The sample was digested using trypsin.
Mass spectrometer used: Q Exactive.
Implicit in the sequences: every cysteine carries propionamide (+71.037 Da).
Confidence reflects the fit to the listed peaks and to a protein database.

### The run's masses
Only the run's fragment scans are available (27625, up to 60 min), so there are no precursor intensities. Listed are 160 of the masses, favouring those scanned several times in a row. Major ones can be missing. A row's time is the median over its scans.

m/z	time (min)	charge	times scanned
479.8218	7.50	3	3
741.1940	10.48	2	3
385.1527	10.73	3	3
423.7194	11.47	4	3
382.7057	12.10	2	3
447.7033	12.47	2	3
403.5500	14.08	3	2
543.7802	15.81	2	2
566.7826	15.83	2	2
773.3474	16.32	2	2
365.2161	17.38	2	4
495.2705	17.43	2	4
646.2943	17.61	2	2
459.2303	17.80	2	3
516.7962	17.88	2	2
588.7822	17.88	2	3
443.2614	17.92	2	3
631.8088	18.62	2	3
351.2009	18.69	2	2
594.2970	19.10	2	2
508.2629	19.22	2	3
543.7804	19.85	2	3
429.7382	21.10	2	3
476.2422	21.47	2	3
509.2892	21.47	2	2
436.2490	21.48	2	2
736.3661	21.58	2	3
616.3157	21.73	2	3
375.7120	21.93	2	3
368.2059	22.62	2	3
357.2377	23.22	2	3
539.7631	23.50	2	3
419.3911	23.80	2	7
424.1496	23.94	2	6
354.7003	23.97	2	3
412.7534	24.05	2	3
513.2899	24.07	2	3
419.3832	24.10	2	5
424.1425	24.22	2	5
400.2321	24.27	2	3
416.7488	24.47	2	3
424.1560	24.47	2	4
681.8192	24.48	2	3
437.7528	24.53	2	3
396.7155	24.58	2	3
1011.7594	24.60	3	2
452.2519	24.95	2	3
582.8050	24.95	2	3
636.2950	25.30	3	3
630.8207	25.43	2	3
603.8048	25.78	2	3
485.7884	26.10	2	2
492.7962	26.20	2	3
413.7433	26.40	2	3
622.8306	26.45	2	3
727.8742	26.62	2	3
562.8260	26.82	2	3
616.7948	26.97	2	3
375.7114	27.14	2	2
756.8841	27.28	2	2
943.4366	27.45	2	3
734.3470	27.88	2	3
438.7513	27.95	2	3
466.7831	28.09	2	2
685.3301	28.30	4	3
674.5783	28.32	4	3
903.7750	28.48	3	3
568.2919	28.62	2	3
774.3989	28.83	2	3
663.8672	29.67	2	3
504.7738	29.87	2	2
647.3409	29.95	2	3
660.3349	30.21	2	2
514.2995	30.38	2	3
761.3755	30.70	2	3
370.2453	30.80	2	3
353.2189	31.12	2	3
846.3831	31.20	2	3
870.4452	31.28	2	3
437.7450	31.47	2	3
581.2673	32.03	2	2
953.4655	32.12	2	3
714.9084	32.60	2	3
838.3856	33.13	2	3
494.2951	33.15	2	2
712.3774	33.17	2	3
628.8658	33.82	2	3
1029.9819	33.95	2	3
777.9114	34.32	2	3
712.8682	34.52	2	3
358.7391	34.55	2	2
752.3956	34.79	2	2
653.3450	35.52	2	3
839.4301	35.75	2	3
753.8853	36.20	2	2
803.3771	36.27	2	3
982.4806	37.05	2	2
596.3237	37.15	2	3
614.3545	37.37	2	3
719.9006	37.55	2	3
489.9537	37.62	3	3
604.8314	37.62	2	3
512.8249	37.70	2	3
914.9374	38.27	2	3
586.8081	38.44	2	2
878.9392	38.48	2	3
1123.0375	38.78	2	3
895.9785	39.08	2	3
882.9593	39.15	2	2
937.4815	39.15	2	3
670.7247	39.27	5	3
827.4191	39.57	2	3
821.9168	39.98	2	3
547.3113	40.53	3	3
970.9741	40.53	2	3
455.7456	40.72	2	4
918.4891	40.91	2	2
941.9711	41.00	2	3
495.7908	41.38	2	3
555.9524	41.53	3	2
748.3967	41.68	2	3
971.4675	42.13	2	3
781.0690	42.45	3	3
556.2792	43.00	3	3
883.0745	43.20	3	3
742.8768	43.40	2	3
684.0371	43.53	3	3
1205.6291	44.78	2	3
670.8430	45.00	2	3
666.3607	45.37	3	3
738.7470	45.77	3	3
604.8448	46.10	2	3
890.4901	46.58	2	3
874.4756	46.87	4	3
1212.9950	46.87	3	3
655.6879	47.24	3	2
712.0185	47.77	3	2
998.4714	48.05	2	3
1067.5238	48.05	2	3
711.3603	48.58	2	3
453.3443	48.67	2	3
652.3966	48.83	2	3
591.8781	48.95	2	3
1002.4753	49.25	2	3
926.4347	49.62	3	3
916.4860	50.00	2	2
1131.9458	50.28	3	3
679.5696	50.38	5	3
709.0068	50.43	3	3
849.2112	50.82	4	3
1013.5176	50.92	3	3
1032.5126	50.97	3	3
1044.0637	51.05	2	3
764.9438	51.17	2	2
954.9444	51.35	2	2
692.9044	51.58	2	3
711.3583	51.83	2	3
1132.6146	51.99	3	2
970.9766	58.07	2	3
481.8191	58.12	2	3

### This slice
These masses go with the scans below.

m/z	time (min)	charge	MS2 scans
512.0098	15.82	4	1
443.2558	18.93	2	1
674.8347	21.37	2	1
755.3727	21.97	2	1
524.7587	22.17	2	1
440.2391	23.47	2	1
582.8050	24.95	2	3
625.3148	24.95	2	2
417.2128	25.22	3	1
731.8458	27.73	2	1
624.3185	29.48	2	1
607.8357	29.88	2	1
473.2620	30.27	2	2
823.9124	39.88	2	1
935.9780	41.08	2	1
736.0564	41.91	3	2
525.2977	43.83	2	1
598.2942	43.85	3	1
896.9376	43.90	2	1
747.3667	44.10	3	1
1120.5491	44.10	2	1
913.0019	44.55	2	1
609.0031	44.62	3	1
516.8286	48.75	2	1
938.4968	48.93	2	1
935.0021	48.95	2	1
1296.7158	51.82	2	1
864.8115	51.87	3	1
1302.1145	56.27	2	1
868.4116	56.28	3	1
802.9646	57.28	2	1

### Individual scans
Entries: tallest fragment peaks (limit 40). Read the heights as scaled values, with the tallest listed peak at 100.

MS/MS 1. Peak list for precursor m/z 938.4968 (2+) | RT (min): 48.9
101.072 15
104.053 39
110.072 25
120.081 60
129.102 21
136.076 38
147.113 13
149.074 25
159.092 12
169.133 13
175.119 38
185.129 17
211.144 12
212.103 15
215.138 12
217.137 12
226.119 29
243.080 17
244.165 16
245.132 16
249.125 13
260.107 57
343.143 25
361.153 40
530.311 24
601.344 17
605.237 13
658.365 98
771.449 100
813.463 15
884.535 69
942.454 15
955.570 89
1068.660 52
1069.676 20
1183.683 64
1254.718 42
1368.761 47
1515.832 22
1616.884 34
Matches:
* MQTFNADLAIIGAGGAGLR | very high, 99%
Labelled peaks:
175.119 y_1+
530.311 y_6+
601.344 y_7+
658.365 y_8+
771.449 y_9+
884.535 y_10+
955.570 y_11+
1068.660 y_12+
1183.683 y_13+
1254.718 y_14+
1368.761 y_15+
1515.832 y_16+
1616.884 y_17+
260.107 b_2+
361.153 b_3+
243.080 b_2-NH3+
343.143 b_3-H2O+
605.237 b_5-NH3+
185.129 int. LA
249.125 int. TF
101.072 immonium Q
104.053 immonium M
120.081 immonium F

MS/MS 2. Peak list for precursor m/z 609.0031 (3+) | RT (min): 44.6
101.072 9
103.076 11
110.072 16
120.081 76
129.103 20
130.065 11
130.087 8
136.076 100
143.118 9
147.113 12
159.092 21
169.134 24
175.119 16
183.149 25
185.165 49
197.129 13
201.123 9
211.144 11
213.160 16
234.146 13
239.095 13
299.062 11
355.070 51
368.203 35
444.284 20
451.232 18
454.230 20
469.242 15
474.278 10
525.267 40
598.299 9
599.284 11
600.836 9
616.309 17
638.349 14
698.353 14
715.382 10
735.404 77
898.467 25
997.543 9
Matches:
* LVPVGNTFVYPIAGYSK | very high, 99%
Labelled peaks:
147.113 y_1+
234.146 y_2+
454.230 y_4+
525.267 y_5+
638.349 y_6+
735.404 y_7+
368.203 y_7++
898.467 y_8+
997.543 y_9+
213.160 b_2+
129.103 y_1-H2O+
130.087 y_1-NH3+
185.165 a_2+
169.134 int. VP-CO
183.149 int. PI-CO
197.129 int. VP
211.144 int. PI
469.242 int. PVGNT
616.309 int. PVGNTF
120.081 immonium F
136.076 immonium Y

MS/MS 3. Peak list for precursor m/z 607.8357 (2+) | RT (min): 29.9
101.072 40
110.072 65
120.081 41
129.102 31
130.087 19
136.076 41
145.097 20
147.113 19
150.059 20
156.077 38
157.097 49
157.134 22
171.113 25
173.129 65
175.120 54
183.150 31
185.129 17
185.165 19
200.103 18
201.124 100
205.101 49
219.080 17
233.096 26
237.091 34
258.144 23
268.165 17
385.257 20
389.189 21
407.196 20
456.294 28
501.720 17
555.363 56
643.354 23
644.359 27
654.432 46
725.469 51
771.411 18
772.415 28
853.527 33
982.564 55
Matches:
* TMEQAVVAPLR | very high, 99%
Labelled peaks:
175.120 y_1+
385.257 y_3+
456.294 y_4+
555.363 y_5+
654.432 y_6+
725.469 y_7+
853.527 y_8+
982.564 y_9+
233.096 b_2+
205.101 a_2+
268.165 int. VAP
101.072 immonium Q

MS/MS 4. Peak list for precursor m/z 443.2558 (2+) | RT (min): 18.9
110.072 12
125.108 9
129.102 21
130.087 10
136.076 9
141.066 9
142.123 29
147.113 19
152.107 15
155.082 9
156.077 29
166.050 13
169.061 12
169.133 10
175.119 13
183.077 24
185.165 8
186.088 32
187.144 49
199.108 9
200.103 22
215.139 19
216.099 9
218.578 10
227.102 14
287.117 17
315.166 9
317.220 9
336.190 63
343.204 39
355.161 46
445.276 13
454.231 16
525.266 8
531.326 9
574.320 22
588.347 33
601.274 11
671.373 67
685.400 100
Matches:
* LTPEQVAK | high, 90%
Labelled peaks:
147.113 y_1+
317.220 y_3+
445.276 y_4+
574.320 y_5+
671.373 y_6+
336.190 y_6++
215.139 b_2+
129.102 y_1-H2O+
130.087 y_1-NH3+
187.144 a_2+
355.161 int. PEQ
454.231 int. PEQV
525.266 int. PEQVA

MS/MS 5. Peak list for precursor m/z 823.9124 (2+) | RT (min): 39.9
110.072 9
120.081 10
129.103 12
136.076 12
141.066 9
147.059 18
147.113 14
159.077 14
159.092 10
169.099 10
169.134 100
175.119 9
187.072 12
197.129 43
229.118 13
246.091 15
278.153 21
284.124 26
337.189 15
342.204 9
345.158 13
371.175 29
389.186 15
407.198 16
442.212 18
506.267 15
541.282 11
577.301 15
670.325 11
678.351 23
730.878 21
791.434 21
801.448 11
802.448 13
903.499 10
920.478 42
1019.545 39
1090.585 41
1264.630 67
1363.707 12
Matches:
* GEPVCAVELTAVEMK | very high, 99%
Labelled peaks:
147.113 y_1+
278.153 y_2+
407.198 y_3+
506.267 y_4+
577.301 y_5+
678.351 y_6+
791.434 y_7+
920.478 y_8+
1019.545 y_9+
1090.585 y_10+
1264.630 y_11+
1363.707 y_12+
730.878 y_13++
187.072 b_2+
284.124 b_3+
129.103 y_1-H2O+
389.186 y_3-H2O+
159.077 a_2+
169.134 int. PV-CO
197.129 int. PV
229.118 int. VE
246.091 int. CA
342.204 int. VEL
345.158 int. VCA
371.175 int. PVC
442.212 int. PVCA
541.282 int. PVCAV
670.325 int. PVCAVE

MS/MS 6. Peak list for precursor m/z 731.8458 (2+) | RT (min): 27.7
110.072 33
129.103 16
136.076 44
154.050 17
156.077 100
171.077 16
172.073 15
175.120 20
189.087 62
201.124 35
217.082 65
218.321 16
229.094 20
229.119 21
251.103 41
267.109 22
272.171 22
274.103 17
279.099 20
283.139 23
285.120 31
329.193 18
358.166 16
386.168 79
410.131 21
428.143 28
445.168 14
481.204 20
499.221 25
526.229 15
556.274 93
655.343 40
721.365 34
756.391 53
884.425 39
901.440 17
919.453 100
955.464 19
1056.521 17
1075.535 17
Matches:
* SEGNGVYTVGITEH | very high, 99%
Labelled peaks:
156.077 y_1+
285.120 y_2+
386.168 y_3+
556.274 y_5+
655.343 y_6+
756.391 y_7+
919.453 y_8+
1075.535 y_10+
217.082 b_2+
274.103 b_3+
445.168 b_5+
267.109 y_2-H2O+
901.440 y_8-H2O+
428.143 b_5-NH3+
526.229 b_6-H2O+
189.087 a_2+
172.073 int. GN
201.124 int. TV
229.094 int. GNG
110.072 immonium H
136.076 immonium Y

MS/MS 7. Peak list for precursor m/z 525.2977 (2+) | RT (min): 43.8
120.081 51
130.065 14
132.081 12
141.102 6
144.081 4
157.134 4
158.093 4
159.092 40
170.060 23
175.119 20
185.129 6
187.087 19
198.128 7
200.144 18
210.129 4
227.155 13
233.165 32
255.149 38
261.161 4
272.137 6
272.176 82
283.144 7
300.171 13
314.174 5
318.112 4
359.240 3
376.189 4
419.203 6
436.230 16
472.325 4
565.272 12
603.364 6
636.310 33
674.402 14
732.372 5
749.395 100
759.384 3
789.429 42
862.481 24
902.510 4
Matches:
* FIDAMLAIR | very high, 99%
Labelled peaks:
175.119 y_1+
359.240 y_3+
472.325 y_4+
603.364 y_5+
674.402 y_6+
789.429 y_7+
902.510 y_8+
261.161 b_2+
376.189 b_3+
158.093 y_1-NH3+
233.165 a_2+
318.112 int. DAM
120.081 immonium F
Another precursor seems to contribute: WILAEFNR (2+), giving b_2+ 300.171, y_3+ 436.230, y_4+ 565.272, y_5+ 636.310, y_6+ 749.395, y_7+ 862.481

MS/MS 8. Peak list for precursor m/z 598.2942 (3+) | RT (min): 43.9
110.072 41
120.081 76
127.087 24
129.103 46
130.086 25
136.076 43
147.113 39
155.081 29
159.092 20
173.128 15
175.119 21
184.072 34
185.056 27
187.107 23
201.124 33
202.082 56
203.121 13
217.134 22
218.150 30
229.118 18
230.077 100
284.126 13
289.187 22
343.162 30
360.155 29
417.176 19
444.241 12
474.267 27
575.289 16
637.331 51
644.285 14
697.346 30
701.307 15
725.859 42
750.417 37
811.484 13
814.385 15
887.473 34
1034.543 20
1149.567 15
Matches:
* NDLGPFDFHIYGQAAK | very high, 99%
Labelled peaks:
147.113 y_1+
218.150 y_2+
289.187 y_3+
474.267 y_5+
637.331 y_6+
750.417 y_7+
887.473 y_8+
444.241 y_8++
1034.543 y_9+
1149.567 y_10+
575.289 y_10++
697.346 y_12++
725.859 y_13++
230.077 b_2+
343.162 b_3+
129.103 y_1-H2O+
130.086 y_1-NH3+
201.124 y_2-NH3+
202.082 a_2+
127.087 int. GP-CO
155.081 int. GP
229.118 int. DL
360.155 int. PFD
417.176 int. GPFD
644.285 int. PFDFH
110.072 immonium H
120.081 immonium F
136.076 immonium Y

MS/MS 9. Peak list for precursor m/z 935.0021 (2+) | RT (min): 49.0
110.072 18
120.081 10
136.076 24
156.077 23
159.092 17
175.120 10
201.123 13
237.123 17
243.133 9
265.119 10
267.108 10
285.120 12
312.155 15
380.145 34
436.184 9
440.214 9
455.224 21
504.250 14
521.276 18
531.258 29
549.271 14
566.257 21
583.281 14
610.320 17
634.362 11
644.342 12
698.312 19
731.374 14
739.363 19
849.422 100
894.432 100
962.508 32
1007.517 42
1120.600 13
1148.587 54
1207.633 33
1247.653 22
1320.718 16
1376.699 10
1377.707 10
Matches:
* LGGTGYLSILPVDQGIEH | high, 90%
Labelled peaks:
156.077 y_1+
285.120 y_2+
455.224 y_4+
583.281 y_5+
698.312 y_6+
894.432 y_8+
1007.517 y_9+
1120.600 y_10+
1207.633 y_11+
1320.718 y_12+
549.271 b_6+
267.108 y_2-H2O+
566.257 y_5-NH3+
531.258 b_6-H2O+
644.342 b_7-H2O+
731.374 b_8-H2O+
521.276 a_6+
201.123 int. LS
243.133 int. IE
312.155 int. PVD
440.214 int. PVDQ
610.320 int. PVDQGI
110.072 immonium H
136.076 immonium Y

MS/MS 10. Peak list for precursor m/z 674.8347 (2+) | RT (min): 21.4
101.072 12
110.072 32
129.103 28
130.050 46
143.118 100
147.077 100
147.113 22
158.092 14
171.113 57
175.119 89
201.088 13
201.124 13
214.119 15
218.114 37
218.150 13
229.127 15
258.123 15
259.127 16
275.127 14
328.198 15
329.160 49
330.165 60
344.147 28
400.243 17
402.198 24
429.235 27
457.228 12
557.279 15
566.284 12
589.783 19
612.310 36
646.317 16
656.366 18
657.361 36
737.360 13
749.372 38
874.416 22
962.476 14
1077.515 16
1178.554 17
Matches: no peptide assigned

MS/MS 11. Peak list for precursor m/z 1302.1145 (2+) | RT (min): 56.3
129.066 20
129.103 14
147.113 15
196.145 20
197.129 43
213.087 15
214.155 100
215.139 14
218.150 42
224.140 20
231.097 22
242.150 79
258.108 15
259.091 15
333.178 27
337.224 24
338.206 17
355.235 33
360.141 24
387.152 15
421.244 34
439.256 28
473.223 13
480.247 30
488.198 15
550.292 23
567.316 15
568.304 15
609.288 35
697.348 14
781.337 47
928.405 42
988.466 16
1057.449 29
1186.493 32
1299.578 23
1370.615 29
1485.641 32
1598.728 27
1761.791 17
Matches:
* QILTEEQYLDALEEFGDEFDAK | very high, 99%
Labelled peaks:
147.113 y_1+
218.150 y_2+
333.178 y_3+
480.247 y_4+
609.288 y_5+
781.337 y_7+
928.405 y_8+
1057.449 y_9+
1186.493 y_10+
1299.578 y_11+
1370.615 y_12+
1485.641 y_13+
1598.728 y_14+
1761.791 y_15+
242.150 b_2+
355.235 b_3+
129.103 y_1-H2O+
224.140 b_2-H2O+
337.224 b_3-H2O+
338.206 b_3-NH3+
439.256 b_4-NH3+
567.316 b_5-H2O+
568.304 b_5-NH3+
697.348 b_6-NH3+
988.466 b_8-NH3+
214.155 a_2+
197.129 int. LT-H2O
213.087 int. TE-H2O
215.139 int. LT
231.097 int. TE
258.108 int. EQ
259.091 int. EE
360.141 int. TEE
387.152 int. EEQ
473.223 int. LTEE
488.198 int. TEEQ

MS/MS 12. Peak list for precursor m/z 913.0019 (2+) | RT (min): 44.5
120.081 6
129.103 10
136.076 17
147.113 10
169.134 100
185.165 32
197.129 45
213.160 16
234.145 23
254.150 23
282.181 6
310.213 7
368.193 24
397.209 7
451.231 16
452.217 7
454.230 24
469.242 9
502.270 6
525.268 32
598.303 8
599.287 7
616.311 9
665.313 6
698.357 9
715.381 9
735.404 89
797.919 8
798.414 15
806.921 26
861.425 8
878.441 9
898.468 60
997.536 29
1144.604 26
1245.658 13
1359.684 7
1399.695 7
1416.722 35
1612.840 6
Same neutral mass as scan 2, in a different charge state and at about the same time. Shared peaks include scan 2's b_2+, y_1+, y_2+, y_4+, y_5+, y_7+, y_8+ and y_9+.
Matches:
* LVPVGNTFVYPIAGYSK | very high, 99%
Labelled peaks:
147.113 y_1+
234.145 y_2+
397.209 y_3+
454.230 y_4+
525.268 y_5+
735.404 y_7+
898.468 y_8+
997.536 y_9+
1144.604 y_10+
1245.658 y_11+
1359.684 y_12+
1416.722 y_13+
1612.840 y_15+
806.921 y_15++
213.160 b_2+
310.213 b_3+
129.103 y_1-H2O+
1399.695 y_13-NH3+
797.919 y_15-H2O++
798.414 y_15-NH3++
185.165 a_2+
169.134 int. VP-CO
197.129 int. VP
254.150 int. PVG
282.181 int. PIA
368.193 int. PVGN
469.242 int. PVGNT
502.270 int. PIAGY
616.311 int. PVGNTF
120.081 immonium F
136.076 immonium Y

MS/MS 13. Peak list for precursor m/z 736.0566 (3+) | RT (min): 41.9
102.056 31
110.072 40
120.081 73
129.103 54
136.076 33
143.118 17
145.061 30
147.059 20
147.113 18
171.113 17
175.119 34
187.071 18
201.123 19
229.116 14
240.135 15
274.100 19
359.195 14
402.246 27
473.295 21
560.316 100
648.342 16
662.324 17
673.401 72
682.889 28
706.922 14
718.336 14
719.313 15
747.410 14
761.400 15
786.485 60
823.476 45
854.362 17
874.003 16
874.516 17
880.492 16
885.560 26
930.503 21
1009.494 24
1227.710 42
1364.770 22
Matches:
* SGEDATPALHGADVVLISAGVAR | very high, 99%
Labelled peaks:
175.119 y_1+
402.246 y_4+
560.316 y_6+
673.401 y_7+
786.485 y_8+
885.560 y_9+
1227.710 y_13+
1364.770 y_14+
682.889 y_14++
823.476 y_17++
874.003 y_18++
145.061 b_2+
274.100 b_3+
143.118 int. VA-CO
171.113 int. VA
187.071 int. GE
201.123 int. IS
102.056 immonium E
110.072 immonium H

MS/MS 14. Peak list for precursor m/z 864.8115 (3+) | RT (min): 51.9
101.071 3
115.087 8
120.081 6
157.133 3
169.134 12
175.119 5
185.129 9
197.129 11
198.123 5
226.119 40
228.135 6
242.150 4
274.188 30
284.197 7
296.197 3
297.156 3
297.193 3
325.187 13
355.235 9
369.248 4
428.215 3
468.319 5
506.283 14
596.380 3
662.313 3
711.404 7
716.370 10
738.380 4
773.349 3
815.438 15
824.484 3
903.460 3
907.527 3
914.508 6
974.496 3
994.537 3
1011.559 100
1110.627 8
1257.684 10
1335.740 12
Matches:
* LAVALQDITFNAPQVPVVNNVDVR | very high, 99%
Labelled peaks:
175.119 y_1+
274.188 y_2+
716.370 y_6+
815.438 y_7+
914.508 y_8+
1011.559 y_9+
506.283 y_9++
1110.627 y_10+
1335.740 y_12+
185.129 b_2+
284.197 b_3+
355.235 b_4+
468.319 b_5+
596.380 b_6+
711.404 b_7+
824.484 b_8+
1257.684 b_12+
994.537 y_9-NH3+
907.527 b_9-H2O+
157.133 a_2+
169.134 int. VP-CO
197.129 int. VP
198.123 int. PQ-CO
226.119 int. PQ
228.135 int. QV
242.150 int. LQ
296.197 int. VPV
297.156 int. APQ
325.187 int. PQV
428.215 int. ALQD
101.071 immonium Q
120.081 immonium F

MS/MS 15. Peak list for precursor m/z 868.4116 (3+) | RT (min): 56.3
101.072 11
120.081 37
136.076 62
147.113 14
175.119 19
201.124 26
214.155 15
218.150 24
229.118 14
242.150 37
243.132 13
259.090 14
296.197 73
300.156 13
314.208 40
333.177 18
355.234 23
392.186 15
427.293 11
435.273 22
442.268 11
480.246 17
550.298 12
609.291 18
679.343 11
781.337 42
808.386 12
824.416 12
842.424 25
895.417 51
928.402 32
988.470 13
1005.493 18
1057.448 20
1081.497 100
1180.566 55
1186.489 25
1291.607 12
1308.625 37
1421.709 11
Same neutral mass as scan 11, in a different charge state and at about the same time. The peaks in common include scan 11's y_2+, y_3+, y_4+, y_5+, y_7+, y_8+, y_9+ and y_10+.
Matches:
* QILTEEQYLDALEEFGDEFDAK | very high, 99%
Labelled peaks:
147.113 y_1+
218.150 y_2+
333.177 y_3+
480.246 y_4+
609.291 y_5+
781.337 y_7+
928.402 y_8+
1057.448 y_9+
1186.489 y_10+
242.150 b_2+
355.234 b_3+
842.424 b_7+
1005.493 b_8+
201.124 y_2-NH3+
824.416 b_7-H2O+
988.470 b_8-NH3+
101.072 a_1+
214.155 a_2+
229.118 int. LD
243.132 int. LE
300.156 int. LDA
120.081 immonium F
136.076 immonium Y

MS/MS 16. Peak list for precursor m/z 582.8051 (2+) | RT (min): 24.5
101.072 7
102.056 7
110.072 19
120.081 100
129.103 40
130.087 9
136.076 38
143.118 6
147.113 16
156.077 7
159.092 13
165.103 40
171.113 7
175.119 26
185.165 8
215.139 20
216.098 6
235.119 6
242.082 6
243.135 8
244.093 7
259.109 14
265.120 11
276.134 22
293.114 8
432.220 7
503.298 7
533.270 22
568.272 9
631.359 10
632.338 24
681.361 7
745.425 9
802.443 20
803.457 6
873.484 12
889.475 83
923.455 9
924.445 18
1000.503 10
Matches:
* FQSGLVTAGER | very high, 99%
Labelled peaks:
175.119 y_1+
432.220 y_4+
745.425 y_7+
802.443 y_8+
889.475 y_9+
276.134 b_2+
533.270 b_5+
632.338 b_6+
1000.503 y_10-NH3+
259.109 b_2-NH3+
143.118 int. GL-CO
171.113 int. GL
216.098 int. QS
101.072 immonium Q
102.056 immonium E
120.081 immonium F

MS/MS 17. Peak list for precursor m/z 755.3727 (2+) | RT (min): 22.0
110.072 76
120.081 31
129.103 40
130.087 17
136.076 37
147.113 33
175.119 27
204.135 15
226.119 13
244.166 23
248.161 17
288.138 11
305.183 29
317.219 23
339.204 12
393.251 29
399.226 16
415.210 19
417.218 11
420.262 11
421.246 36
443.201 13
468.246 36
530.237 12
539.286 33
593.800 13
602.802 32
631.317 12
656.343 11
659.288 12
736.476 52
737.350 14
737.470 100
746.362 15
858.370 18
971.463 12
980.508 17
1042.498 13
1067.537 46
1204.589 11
Matches:
* GTFHSEQAIAYGTK | very high, 99%
Labelled peaks:
147.113 y_1+
248.161 y_2+
305.183 y_3+
468.246 y_4+
539.286 y_5+
980.508 y_9+
1067.537 y_10+
1204.589 y_11+
602.802 y_11++
443.201 b_4+
530.237 b_5+
858.370 b_8+
971.463 b_9+
1042.498 b_10+
129.103 y_1-H2O+
130.087 y_1-NH3+
593.800 y_11-H2O++
288.138 b_3-H2O+
415.210 a_4+
746.362 p-H2O++
110.072 immonium H
120.081 immonium F
136.076 immonium Y

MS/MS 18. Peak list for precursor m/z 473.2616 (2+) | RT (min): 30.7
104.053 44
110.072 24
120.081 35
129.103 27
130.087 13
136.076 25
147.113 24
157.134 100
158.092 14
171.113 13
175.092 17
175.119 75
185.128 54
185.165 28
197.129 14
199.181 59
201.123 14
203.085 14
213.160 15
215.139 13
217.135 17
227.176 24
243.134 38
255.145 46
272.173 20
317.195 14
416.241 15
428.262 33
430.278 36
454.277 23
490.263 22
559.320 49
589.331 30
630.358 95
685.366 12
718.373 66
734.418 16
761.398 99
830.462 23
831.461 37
Matches:
* ALMAELAAR | high, 90%
Labelled peaks:
175.119 y_1+
317.195 y_3+
430.278 y_4+
559.320 y_5+
630.358 y_6+
761.398 y_7+
185.128 b_2+
158.092 y_1-NH3+
157.134 a_2+
175.092 int. MA-CO
203.085 int. MA
215.139 int. EL-CO
243.134 int. EL
104.053 immonium M

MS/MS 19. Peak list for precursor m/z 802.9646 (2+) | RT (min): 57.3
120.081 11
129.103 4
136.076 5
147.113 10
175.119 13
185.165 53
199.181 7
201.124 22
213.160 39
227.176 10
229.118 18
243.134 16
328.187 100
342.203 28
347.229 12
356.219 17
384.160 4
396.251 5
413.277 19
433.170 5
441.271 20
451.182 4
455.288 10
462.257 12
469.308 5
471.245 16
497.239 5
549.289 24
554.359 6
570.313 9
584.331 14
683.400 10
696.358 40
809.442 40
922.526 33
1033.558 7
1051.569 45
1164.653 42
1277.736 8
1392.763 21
Matches:
* VLDILEILFSDTVK | very high, 99%
Labelled peaks:
147.113 y_1+
347.229 y_3+
462.257 y_4+
549.289 y_5+
696.358 y_6+
809.442 y_7+
922.526 y_8+
1051.569 y_9+
1164.653 y_10+
1277.736 y_11+
1392.763 y_12+
213.160 b_2+
328.187 b_3+
441.271 b_4+
554.359 b_5+
683.400 b_6+
129.103 y_1-H2O+
1033.558 y_9-H2O+
185.165 a_2+
413.277 a_4+
199.181 int. IL-CO
201.124 int. TV
227.176 int. IL
229.118 int. LD
243.134 int. LE
342.203 int. LDI
356.219 int. ILE
451.182 int. FSDT
455.288 int. LDIL
471.245 int. DILE
120.081 immonium F

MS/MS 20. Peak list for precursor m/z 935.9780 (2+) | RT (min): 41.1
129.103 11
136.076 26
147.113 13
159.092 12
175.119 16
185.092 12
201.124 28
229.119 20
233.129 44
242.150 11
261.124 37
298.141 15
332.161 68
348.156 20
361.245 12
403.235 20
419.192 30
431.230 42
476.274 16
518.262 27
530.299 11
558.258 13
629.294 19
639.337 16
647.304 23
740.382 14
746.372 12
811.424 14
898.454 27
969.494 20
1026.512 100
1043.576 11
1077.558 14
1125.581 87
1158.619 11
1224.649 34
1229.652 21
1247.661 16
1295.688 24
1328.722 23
Matches:
* EVSPYAVVGASATYDLTK | very high, 99%
Labelled peaks:
147.113 y_1+
361.245 y_3+
476.274 y_4+
639.337 y_5+
740.382 y_6+
811.424 y_7+
898.454 y_8+
969.494 y_9+
1026.512 y_10+
1125.581 y_11+
1224.649 y_12+
1295.688 y_13+
229.119 b_2+
647.304 b_6+
746.372 b_7+
129.103 y_1-H2O+
298.141 b_3-H2O+
558.258 b_5-H2O+
629.294 b_6-H2O+
201.124 a_2+
185.092 int. SP
233.129 int. PY-CO
261.124 int. PY
332.161 int. PYA
348.156 int. SPY
419.192 int. SPYA
431.230 int. PYAV
530.299 int. PYAVV
136.076 immonium Y

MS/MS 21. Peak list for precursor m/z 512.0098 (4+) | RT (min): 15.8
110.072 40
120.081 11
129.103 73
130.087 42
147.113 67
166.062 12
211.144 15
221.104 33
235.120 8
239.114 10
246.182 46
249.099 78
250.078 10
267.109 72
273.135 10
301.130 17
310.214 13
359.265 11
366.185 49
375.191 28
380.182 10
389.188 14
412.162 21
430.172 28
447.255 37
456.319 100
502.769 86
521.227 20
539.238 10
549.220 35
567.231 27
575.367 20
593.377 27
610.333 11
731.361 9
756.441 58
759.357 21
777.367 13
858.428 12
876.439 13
Matches: no peptide assigned
Seems to contain ions of: EHYHPLVK (2+), giving y_1+ 147.113, y_2+ 246.182, b_2+ 267.109, y_3+ 359.265, b_3+ 430.172, y_4+ 456.319, b_4+ 567.231, y_5+ 593.377, y_6+ 756.441, b_6+ 777.367, b_7+ 876.439

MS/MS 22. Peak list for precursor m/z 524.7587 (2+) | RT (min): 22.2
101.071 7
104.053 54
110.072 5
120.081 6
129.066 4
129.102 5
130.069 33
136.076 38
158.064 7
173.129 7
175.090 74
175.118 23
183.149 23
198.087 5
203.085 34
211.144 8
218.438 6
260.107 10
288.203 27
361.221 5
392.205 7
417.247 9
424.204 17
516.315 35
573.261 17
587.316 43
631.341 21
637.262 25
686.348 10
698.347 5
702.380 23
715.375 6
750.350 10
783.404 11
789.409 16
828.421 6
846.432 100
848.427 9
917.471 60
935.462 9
Matches:
* MAGSADVEIR | very high, 99%
Labelled peaks:
175.118 y_1+
288.203 y_2+
417.247 y_3+
516.315 y_4+
631.341 y_5+
702.380 y_6+
789.409 y_7+
846.432 y_8+
917.471 y_9+
203.085 b_2+
260.107 b_3+
828.421 y_8-H2O+
175.090 a_2+
101.071 int. AG-CO
129.066 int. AG
104.053 immonium M
Another precursor seems to contribute: LGYQPEVSR (2+), giving y_3+ 361.221, y_5+ 587.316, y_6+ 715.375, y_8+ 935.462

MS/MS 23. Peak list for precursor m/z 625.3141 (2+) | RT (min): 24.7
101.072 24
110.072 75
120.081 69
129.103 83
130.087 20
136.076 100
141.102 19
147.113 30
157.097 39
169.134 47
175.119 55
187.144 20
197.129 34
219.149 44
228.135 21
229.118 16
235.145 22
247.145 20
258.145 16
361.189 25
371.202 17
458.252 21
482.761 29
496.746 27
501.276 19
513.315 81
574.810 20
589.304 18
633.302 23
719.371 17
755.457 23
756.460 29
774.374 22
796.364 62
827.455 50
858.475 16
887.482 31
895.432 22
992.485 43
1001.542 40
Matches:
* GVTPVYFDSHK | very high, 99%
Labelled peaks:
147.113 y_1+
371.202 y_3+
633.302 y_5+
796.364 y_6+
895.432 y_7+
992.485 y_8+
496.746 y_8++
157.097 b_2+
258.145 b_3+
130.087 y_1-NH3+
129.103 a_2+
169.134 int. PV-CO
197.129 int. PV
110.072 immonium H
120.081 immonium F
136.076 immonium Y

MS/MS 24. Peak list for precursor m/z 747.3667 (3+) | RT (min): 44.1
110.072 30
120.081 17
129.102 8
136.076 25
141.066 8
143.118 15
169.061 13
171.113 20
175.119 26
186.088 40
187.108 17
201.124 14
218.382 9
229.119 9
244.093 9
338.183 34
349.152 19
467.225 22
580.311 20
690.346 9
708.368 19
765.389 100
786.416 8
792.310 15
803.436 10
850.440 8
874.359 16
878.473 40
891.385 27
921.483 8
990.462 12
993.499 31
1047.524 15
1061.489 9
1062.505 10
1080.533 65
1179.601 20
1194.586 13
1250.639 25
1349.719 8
Matches:
* ANYAEDQVVAVSDLGQIEYR | very high, 99%
Labelled peaks:
175.119 y_1+
338.183 y_2+
467.225 y_3+
580.311 y_4+
708.368 y_5+
765.389 y_6+
878.473 y_7+
993.499 y_8+
1080.533 y_9+
1179.601 y_10+
1250.639 y_11+
1349.719 y_12+
186.088 b_2+
349.152 b_3+
792.310 b_7+
891.385 b_8+
990.462 b_9+
1061.489 b_10+
169.061 b_2-NH3+
874.359 b_8-NH3+
143.118 int. VA-CO
171.113 int. VA
187.108 int. VS
201.124 int. DL-CO
229.119 int. DL
244.093 int. DQ
136.076 immonium Y

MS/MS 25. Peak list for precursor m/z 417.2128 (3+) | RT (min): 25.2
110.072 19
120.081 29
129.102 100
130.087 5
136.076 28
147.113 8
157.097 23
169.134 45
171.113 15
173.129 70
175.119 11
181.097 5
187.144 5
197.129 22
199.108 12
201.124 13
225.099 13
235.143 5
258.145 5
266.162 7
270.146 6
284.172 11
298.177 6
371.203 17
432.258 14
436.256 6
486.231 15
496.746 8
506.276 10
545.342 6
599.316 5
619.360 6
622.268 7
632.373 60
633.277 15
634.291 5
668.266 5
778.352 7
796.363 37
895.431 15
Same neutral mass as scan 23, at another charge. Recurring here: scan 23's b_2+, b_3+, y_1+, y_3+, y_6+, y_7+ and y_8++.
Matches:
* GVTPVYFDSHK | very high, 99%
Labelled peaks:
147.113 y_1+
284.172 y_2+
371.203 y_3+
486.231 y_4+
796.363 y_6+
895.431 y_7+
496.746 y_8++
157.097 b_2+
258.145 b_3+
130.087 y_1-NH3+
266.162 y_2-H2O+
778.352 y_6-H2O+
436.256 b_5-H2O+
599.316 b_6-H2O+
129.102 a_2+
169.134 int. PV-CO
171.113 int. TP-CO
173.129 int. VT-CO
181.097 int. TP-H2O
197.129 int. PV
199.108 int. TP
201.124 int. VT
225.099 int. SH
298.177 int. VTP
110.072 immonium H
120.081 immonium F
136.076 immonium Y

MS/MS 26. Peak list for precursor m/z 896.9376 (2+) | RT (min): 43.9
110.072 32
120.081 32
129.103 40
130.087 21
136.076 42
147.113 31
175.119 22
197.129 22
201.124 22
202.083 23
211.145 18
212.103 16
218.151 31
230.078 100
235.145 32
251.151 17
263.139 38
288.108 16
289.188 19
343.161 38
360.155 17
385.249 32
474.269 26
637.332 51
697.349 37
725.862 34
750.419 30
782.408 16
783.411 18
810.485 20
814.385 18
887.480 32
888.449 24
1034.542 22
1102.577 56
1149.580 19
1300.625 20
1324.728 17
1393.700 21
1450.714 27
The same neutral mass as scan 8, at another charge and at about the same time. Shared peaks include that scan's y_5+, y_6+, y_7+, y_8+, y_9+, y_10+, y_12++ and y_13++.
Matches:
* NDLGPFDFHIYGQAAK | very high, 99%
Labelled peaks:
147.113 y_1+
218.151 y_2+
289.188 y_3+
474.269 y_5+
637.332 y_6+
750.419 y_7+
887.480 y_8+
1034.542 y_9+
1149.580 y_10+
1393.700 y_12+
697.349 y_12++
1450.714 y_13+
725.862 y_13++
782.408 y_14++
230.078 b_2+
343.161 b_3+
129.103 y_1-H2O+
130.087 y_1-NH3+
201.124 y_2-NH3+
202.083 a_2+
251.151 int. HI
360.155 int. PFD
110.072 immonium H
120.081 immonium F
136.076 immonium Y

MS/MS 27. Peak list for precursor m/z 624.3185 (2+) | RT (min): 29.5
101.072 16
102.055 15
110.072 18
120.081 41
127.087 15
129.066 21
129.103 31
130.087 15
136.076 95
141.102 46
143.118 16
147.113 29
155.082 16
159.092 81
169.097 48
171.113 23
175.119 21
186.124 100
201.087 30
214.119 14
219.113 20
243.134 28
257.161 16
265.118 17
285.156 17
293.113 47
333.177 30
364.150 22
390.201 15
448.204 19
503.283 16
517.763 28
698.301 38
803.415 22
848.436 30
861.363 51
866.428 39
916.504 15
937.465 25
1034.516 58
Matches:
* NVPASFELNEK | very high, 99%
Labelled peaks:
147.113 y_1+
390.201 y_3+
503.283 y_4+
866.428 y_7+
937.465 y_8+
1034.516 y_9+
517.763 y_9++
214.119 b_2+
129.103 y_1-H2O+
130.087 y_1-NH3+
186.124 a_2+
364.150 int. SFE
102.055 immonium E
120.081 immonium F

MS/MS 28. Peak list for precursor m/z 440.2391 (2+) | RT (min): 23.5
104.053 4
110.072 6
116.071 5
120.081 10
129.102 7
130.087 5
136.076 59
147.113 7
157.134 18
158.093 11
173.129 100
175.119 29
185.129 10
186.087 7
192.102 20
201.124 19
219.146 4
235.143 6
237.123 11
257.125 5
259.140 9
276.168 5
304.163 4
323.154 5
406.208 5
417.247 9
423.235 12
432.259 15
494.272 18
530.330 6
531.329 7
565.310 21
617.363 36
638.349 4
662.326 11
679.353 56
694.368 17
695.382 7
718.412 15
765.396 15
Matches:
* SLNAAFTR | very high, 99%
Labelled peaks:
175.119 y_1+
276.168 y_2+
423.235 y_3+
494.272 y_4+
565.310 y_5+
679.353 y_6+
201.124 b_2+
158.093 y_1-NH3+
259.140 y_2-NH3+
406.208 y_3-NH3+
662.326 y_6-NH3+
173.129 a_2+
186.087 int. NA
257.125 int. NAA
120.081 immonium F

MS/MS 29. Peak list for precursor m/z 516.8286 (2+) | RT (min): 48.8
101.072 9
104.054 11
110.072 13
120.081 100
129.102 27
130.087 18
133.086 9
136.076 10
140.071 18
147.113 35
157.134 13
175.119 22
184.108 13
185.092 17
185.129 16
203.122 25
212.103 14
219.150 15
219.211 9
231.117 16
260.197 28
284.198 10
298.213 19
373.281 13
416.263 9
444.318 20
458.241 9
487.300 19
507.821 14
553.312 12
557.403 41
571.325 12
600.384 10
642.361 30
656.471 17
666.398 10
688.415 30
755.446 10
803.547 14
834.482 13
Matches:
* QTFVLALLK | very high, 99%
Labelled peaks:
147.113 y_1+
260.197 y_2+
373.281 y_3+
444.318 y_4+
557.403 y_5+
656.471 y_6+
803.547 y_7+
129.102 y_1-H2O+
130.087 y_1-NH3+
212.103 b_2-H2O+
458.241 b_4-H2O+
571.325 b_5-H2O+
642.361 b_6-H2O+
755.446 b_7-H2O+
101.072 a_1+
507.821 p-H2O++
284.198 int. VLA
298.213 int. LAL
120.081 immonium F
Another precursor seems to contribute: ALRPDIPALIALAGR (3+), giving y_1+ 175.119, b_2+ 185.129, y_4+ 416.263, y_5+ 487.300, b_5+ 553.312, y_6+ 600.384, b_6+ 666.398, b_8+ 834.482

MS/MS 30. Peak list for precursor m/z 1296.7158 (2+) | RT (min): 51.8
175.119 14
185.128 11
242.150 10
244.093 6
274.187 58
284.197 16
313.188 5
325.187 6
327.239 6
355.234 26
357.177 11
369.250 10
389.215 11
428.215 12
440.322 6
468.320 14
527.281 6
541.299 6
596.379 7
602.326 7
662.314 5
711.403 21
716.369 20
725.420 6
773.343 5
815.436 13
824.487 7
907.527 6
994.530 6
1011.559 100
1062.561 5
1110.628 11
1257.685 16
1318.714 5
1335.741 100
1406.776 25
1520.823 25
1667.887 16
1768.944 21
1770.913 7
Same neutral mass as scan 14, in a different charge state and at about the same time. Shared peaks include scan 14's b_12+, y_1+, y_2+, y_6+, y_7+, y_9+, y_10+ and y_12+.
Matches:
* LAVALQDITFNAPQVPVVNNVDVR | very high, 99%
Labelled peaks:
175.119 y_1+
274.187 y_2+
389.215 y_3+
602.326 y_5+
716.369 y_6+
815.436 y_7+
1011.559 y_9+
1110.628 y_10+
1335.741 y_12+
1406.776 y_13+
1520.823 y_14+
1667.887 y_15+
1768.944 y_16+
185.128 b_2+
284.197 b_3+
355.234 b_4+
468.320 b_5+
596.379 b_6+
711.403 b_7+
824.487 b_8+
1257.685 b_12+
994.530 y_9-NH3+
1318.714 y_12-NH3+
907.527 b_9-H2O+
327.239 a_4+
440.322 a_5+
242.150 int. LQ
244.093 int. QD
313.188 int. ALQ
325.187 int. PQV
357.177 int. LQD
428.215 int. ALQD

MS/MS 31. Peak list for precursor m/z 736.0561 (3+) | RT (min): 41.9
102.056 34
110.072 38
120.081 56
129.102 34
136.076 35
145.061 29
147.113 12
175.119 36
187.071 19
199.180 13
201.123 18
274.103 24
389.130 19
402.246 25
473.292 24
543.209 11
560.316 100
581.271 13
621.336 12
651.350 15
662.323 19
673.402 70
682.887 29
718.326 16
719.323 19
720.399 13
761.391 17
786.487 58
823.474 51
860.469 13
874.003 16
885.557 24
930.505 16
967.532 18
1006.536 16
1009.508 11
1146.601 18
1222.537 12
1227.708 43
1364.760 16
Same precursor as scan 13 and at about the same time. The peaks in common include scan 13's y_7+, y_8+, y_9+, y_13+, y_14+, y_14++, y_17++ and y_18++.
Matches:
* SGEDATPALHGADVVLISAGVAR | very high, 99%
Labelled peaks:
175.119 y_1+
402.246 y_4+
560.316 y_6+
673.402 y_7+
786.487 y_8+
885.557 y_9+
1227.708 y_13+
1364.760 y_14+
682.887 y_14++
823.474 y_17++
874.003 y_18++
145.061 b_2+
274.103 b_3+
389.130 b_4+
1222.537 b_13+
543.209 b_6-H2O+
187.071 int. GE
201.123 int. IS
102.056 immonium E
110.072 immonium H

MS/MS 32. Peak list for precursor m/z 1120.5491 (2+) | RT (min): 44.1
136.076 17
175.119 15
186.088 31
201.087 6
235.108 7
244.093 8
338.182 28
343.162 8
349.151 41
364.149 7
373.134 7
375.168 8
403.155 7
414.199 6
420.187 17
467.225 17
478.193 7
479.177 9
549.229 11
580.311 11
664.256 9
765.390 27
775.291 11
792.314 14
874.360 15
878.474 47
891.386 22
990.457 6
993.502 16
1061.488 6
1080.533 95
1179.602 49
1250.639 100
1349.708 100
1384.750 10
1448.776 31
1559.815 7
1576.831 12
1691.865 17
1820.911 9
The same neutral mass as scan 24, in a different charge state and at about the same time. The peaks in common include that scan's y_4+, y_6+, y_7+, y_8+, y_9+, y_10+, y_11+ and y_12+.
Matches:
* ANYAEDQVVAVSDLGQIEYR | very high, 99%
Labelled peaks:
175.119 y_1+
338.182 y_2+
467.225 y_3+
580.311 y_4+
765.390 y_6+
878.474 y_7+
993.502 y_8+
1080.533 y_9+
1179.602 y_10+
1250.639 y_11+
1349.708 y_12+
1448.776 y_13+
1576.831 y_14+
1691.865 y_15+
1820.911 y_16+
186.088 b_2+
349.151 b_3+
420.187 b_4+
549.229 b_5+
664.256 b_6+
792.314 b_7+
891.386 b_8+
990.457 b_9+
1061.488 b_10+
1559.815 y_14-NH3+
775.291 b_7-NH3+
874.360 b_8-NH3+
201.087 int. AE
235.108 int. YA
244.093 int. DQ
343.162 int. DQV
364.149 int. YAE
373.134 int. EDQ
414.199 int. DLGQ
478.193 int. NYAE
479.177 int. YAED
136.076 immonium Y

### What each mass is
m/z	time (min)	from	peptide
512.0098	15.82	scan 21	no label
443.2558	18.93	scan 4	LTPEQVAK
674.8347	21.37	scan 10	no label
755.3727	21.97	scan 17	GTFHSEQAIAYGTK
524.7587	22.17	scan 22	MAGSADVEIR
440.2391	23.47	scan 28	SLNAAFTR
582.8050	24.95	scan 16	FQSGLVTAGER
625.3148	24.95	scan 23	GVTPVYFDSHK
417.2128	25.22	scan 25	GVTPVYFDSHK
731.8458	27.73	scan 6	SEGNGVYTVGITEH
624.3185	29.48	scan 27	NVPASFELNEK
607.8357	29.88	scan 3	TMEQAVVAPLR
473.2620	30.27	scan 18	ALMAELAAR
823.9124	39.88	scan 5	GEPVCAVELTAVEMK
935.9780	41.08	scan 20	EVSPYAVVGASATYDLTK
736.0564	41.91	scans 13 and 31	SGEDATPALHGADVVLISAGVAR
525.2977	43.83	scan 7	FIDAMLAIR
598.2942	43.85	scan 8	NDLGPFDFHIYGQAAK
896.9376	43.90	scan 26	NDLGPFDFHIYGQAAK
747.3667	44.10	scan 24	ANYAEDQVVAVSDLGQIEYR
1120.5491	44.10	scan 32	ANYAEDQVVAVSDLGQIEYR
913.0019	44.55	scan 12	LVPVGNTFVYPIAGYSK
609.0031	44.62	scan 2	LVPVGNTFVYPIAGYSK
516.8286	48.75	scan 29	QTFVLALLK
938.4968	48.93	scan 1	MQTFNADLAIIGAGGAGLR
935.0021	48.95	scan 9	LGGTGYLSILPVDQGIEH
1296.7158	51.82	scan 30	LAVALQDITFNAPQVPVVNNVDVR
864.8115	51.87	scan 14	LAVALQDITFNAPQVPVVNNVDVR
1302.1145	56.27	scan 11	QILTEEQYLDALEEFGDEFDAK
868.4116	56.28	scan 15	QILTEEQYLDALEEFGDEFDAK
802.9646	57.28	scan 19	VLDILEILFSDTVK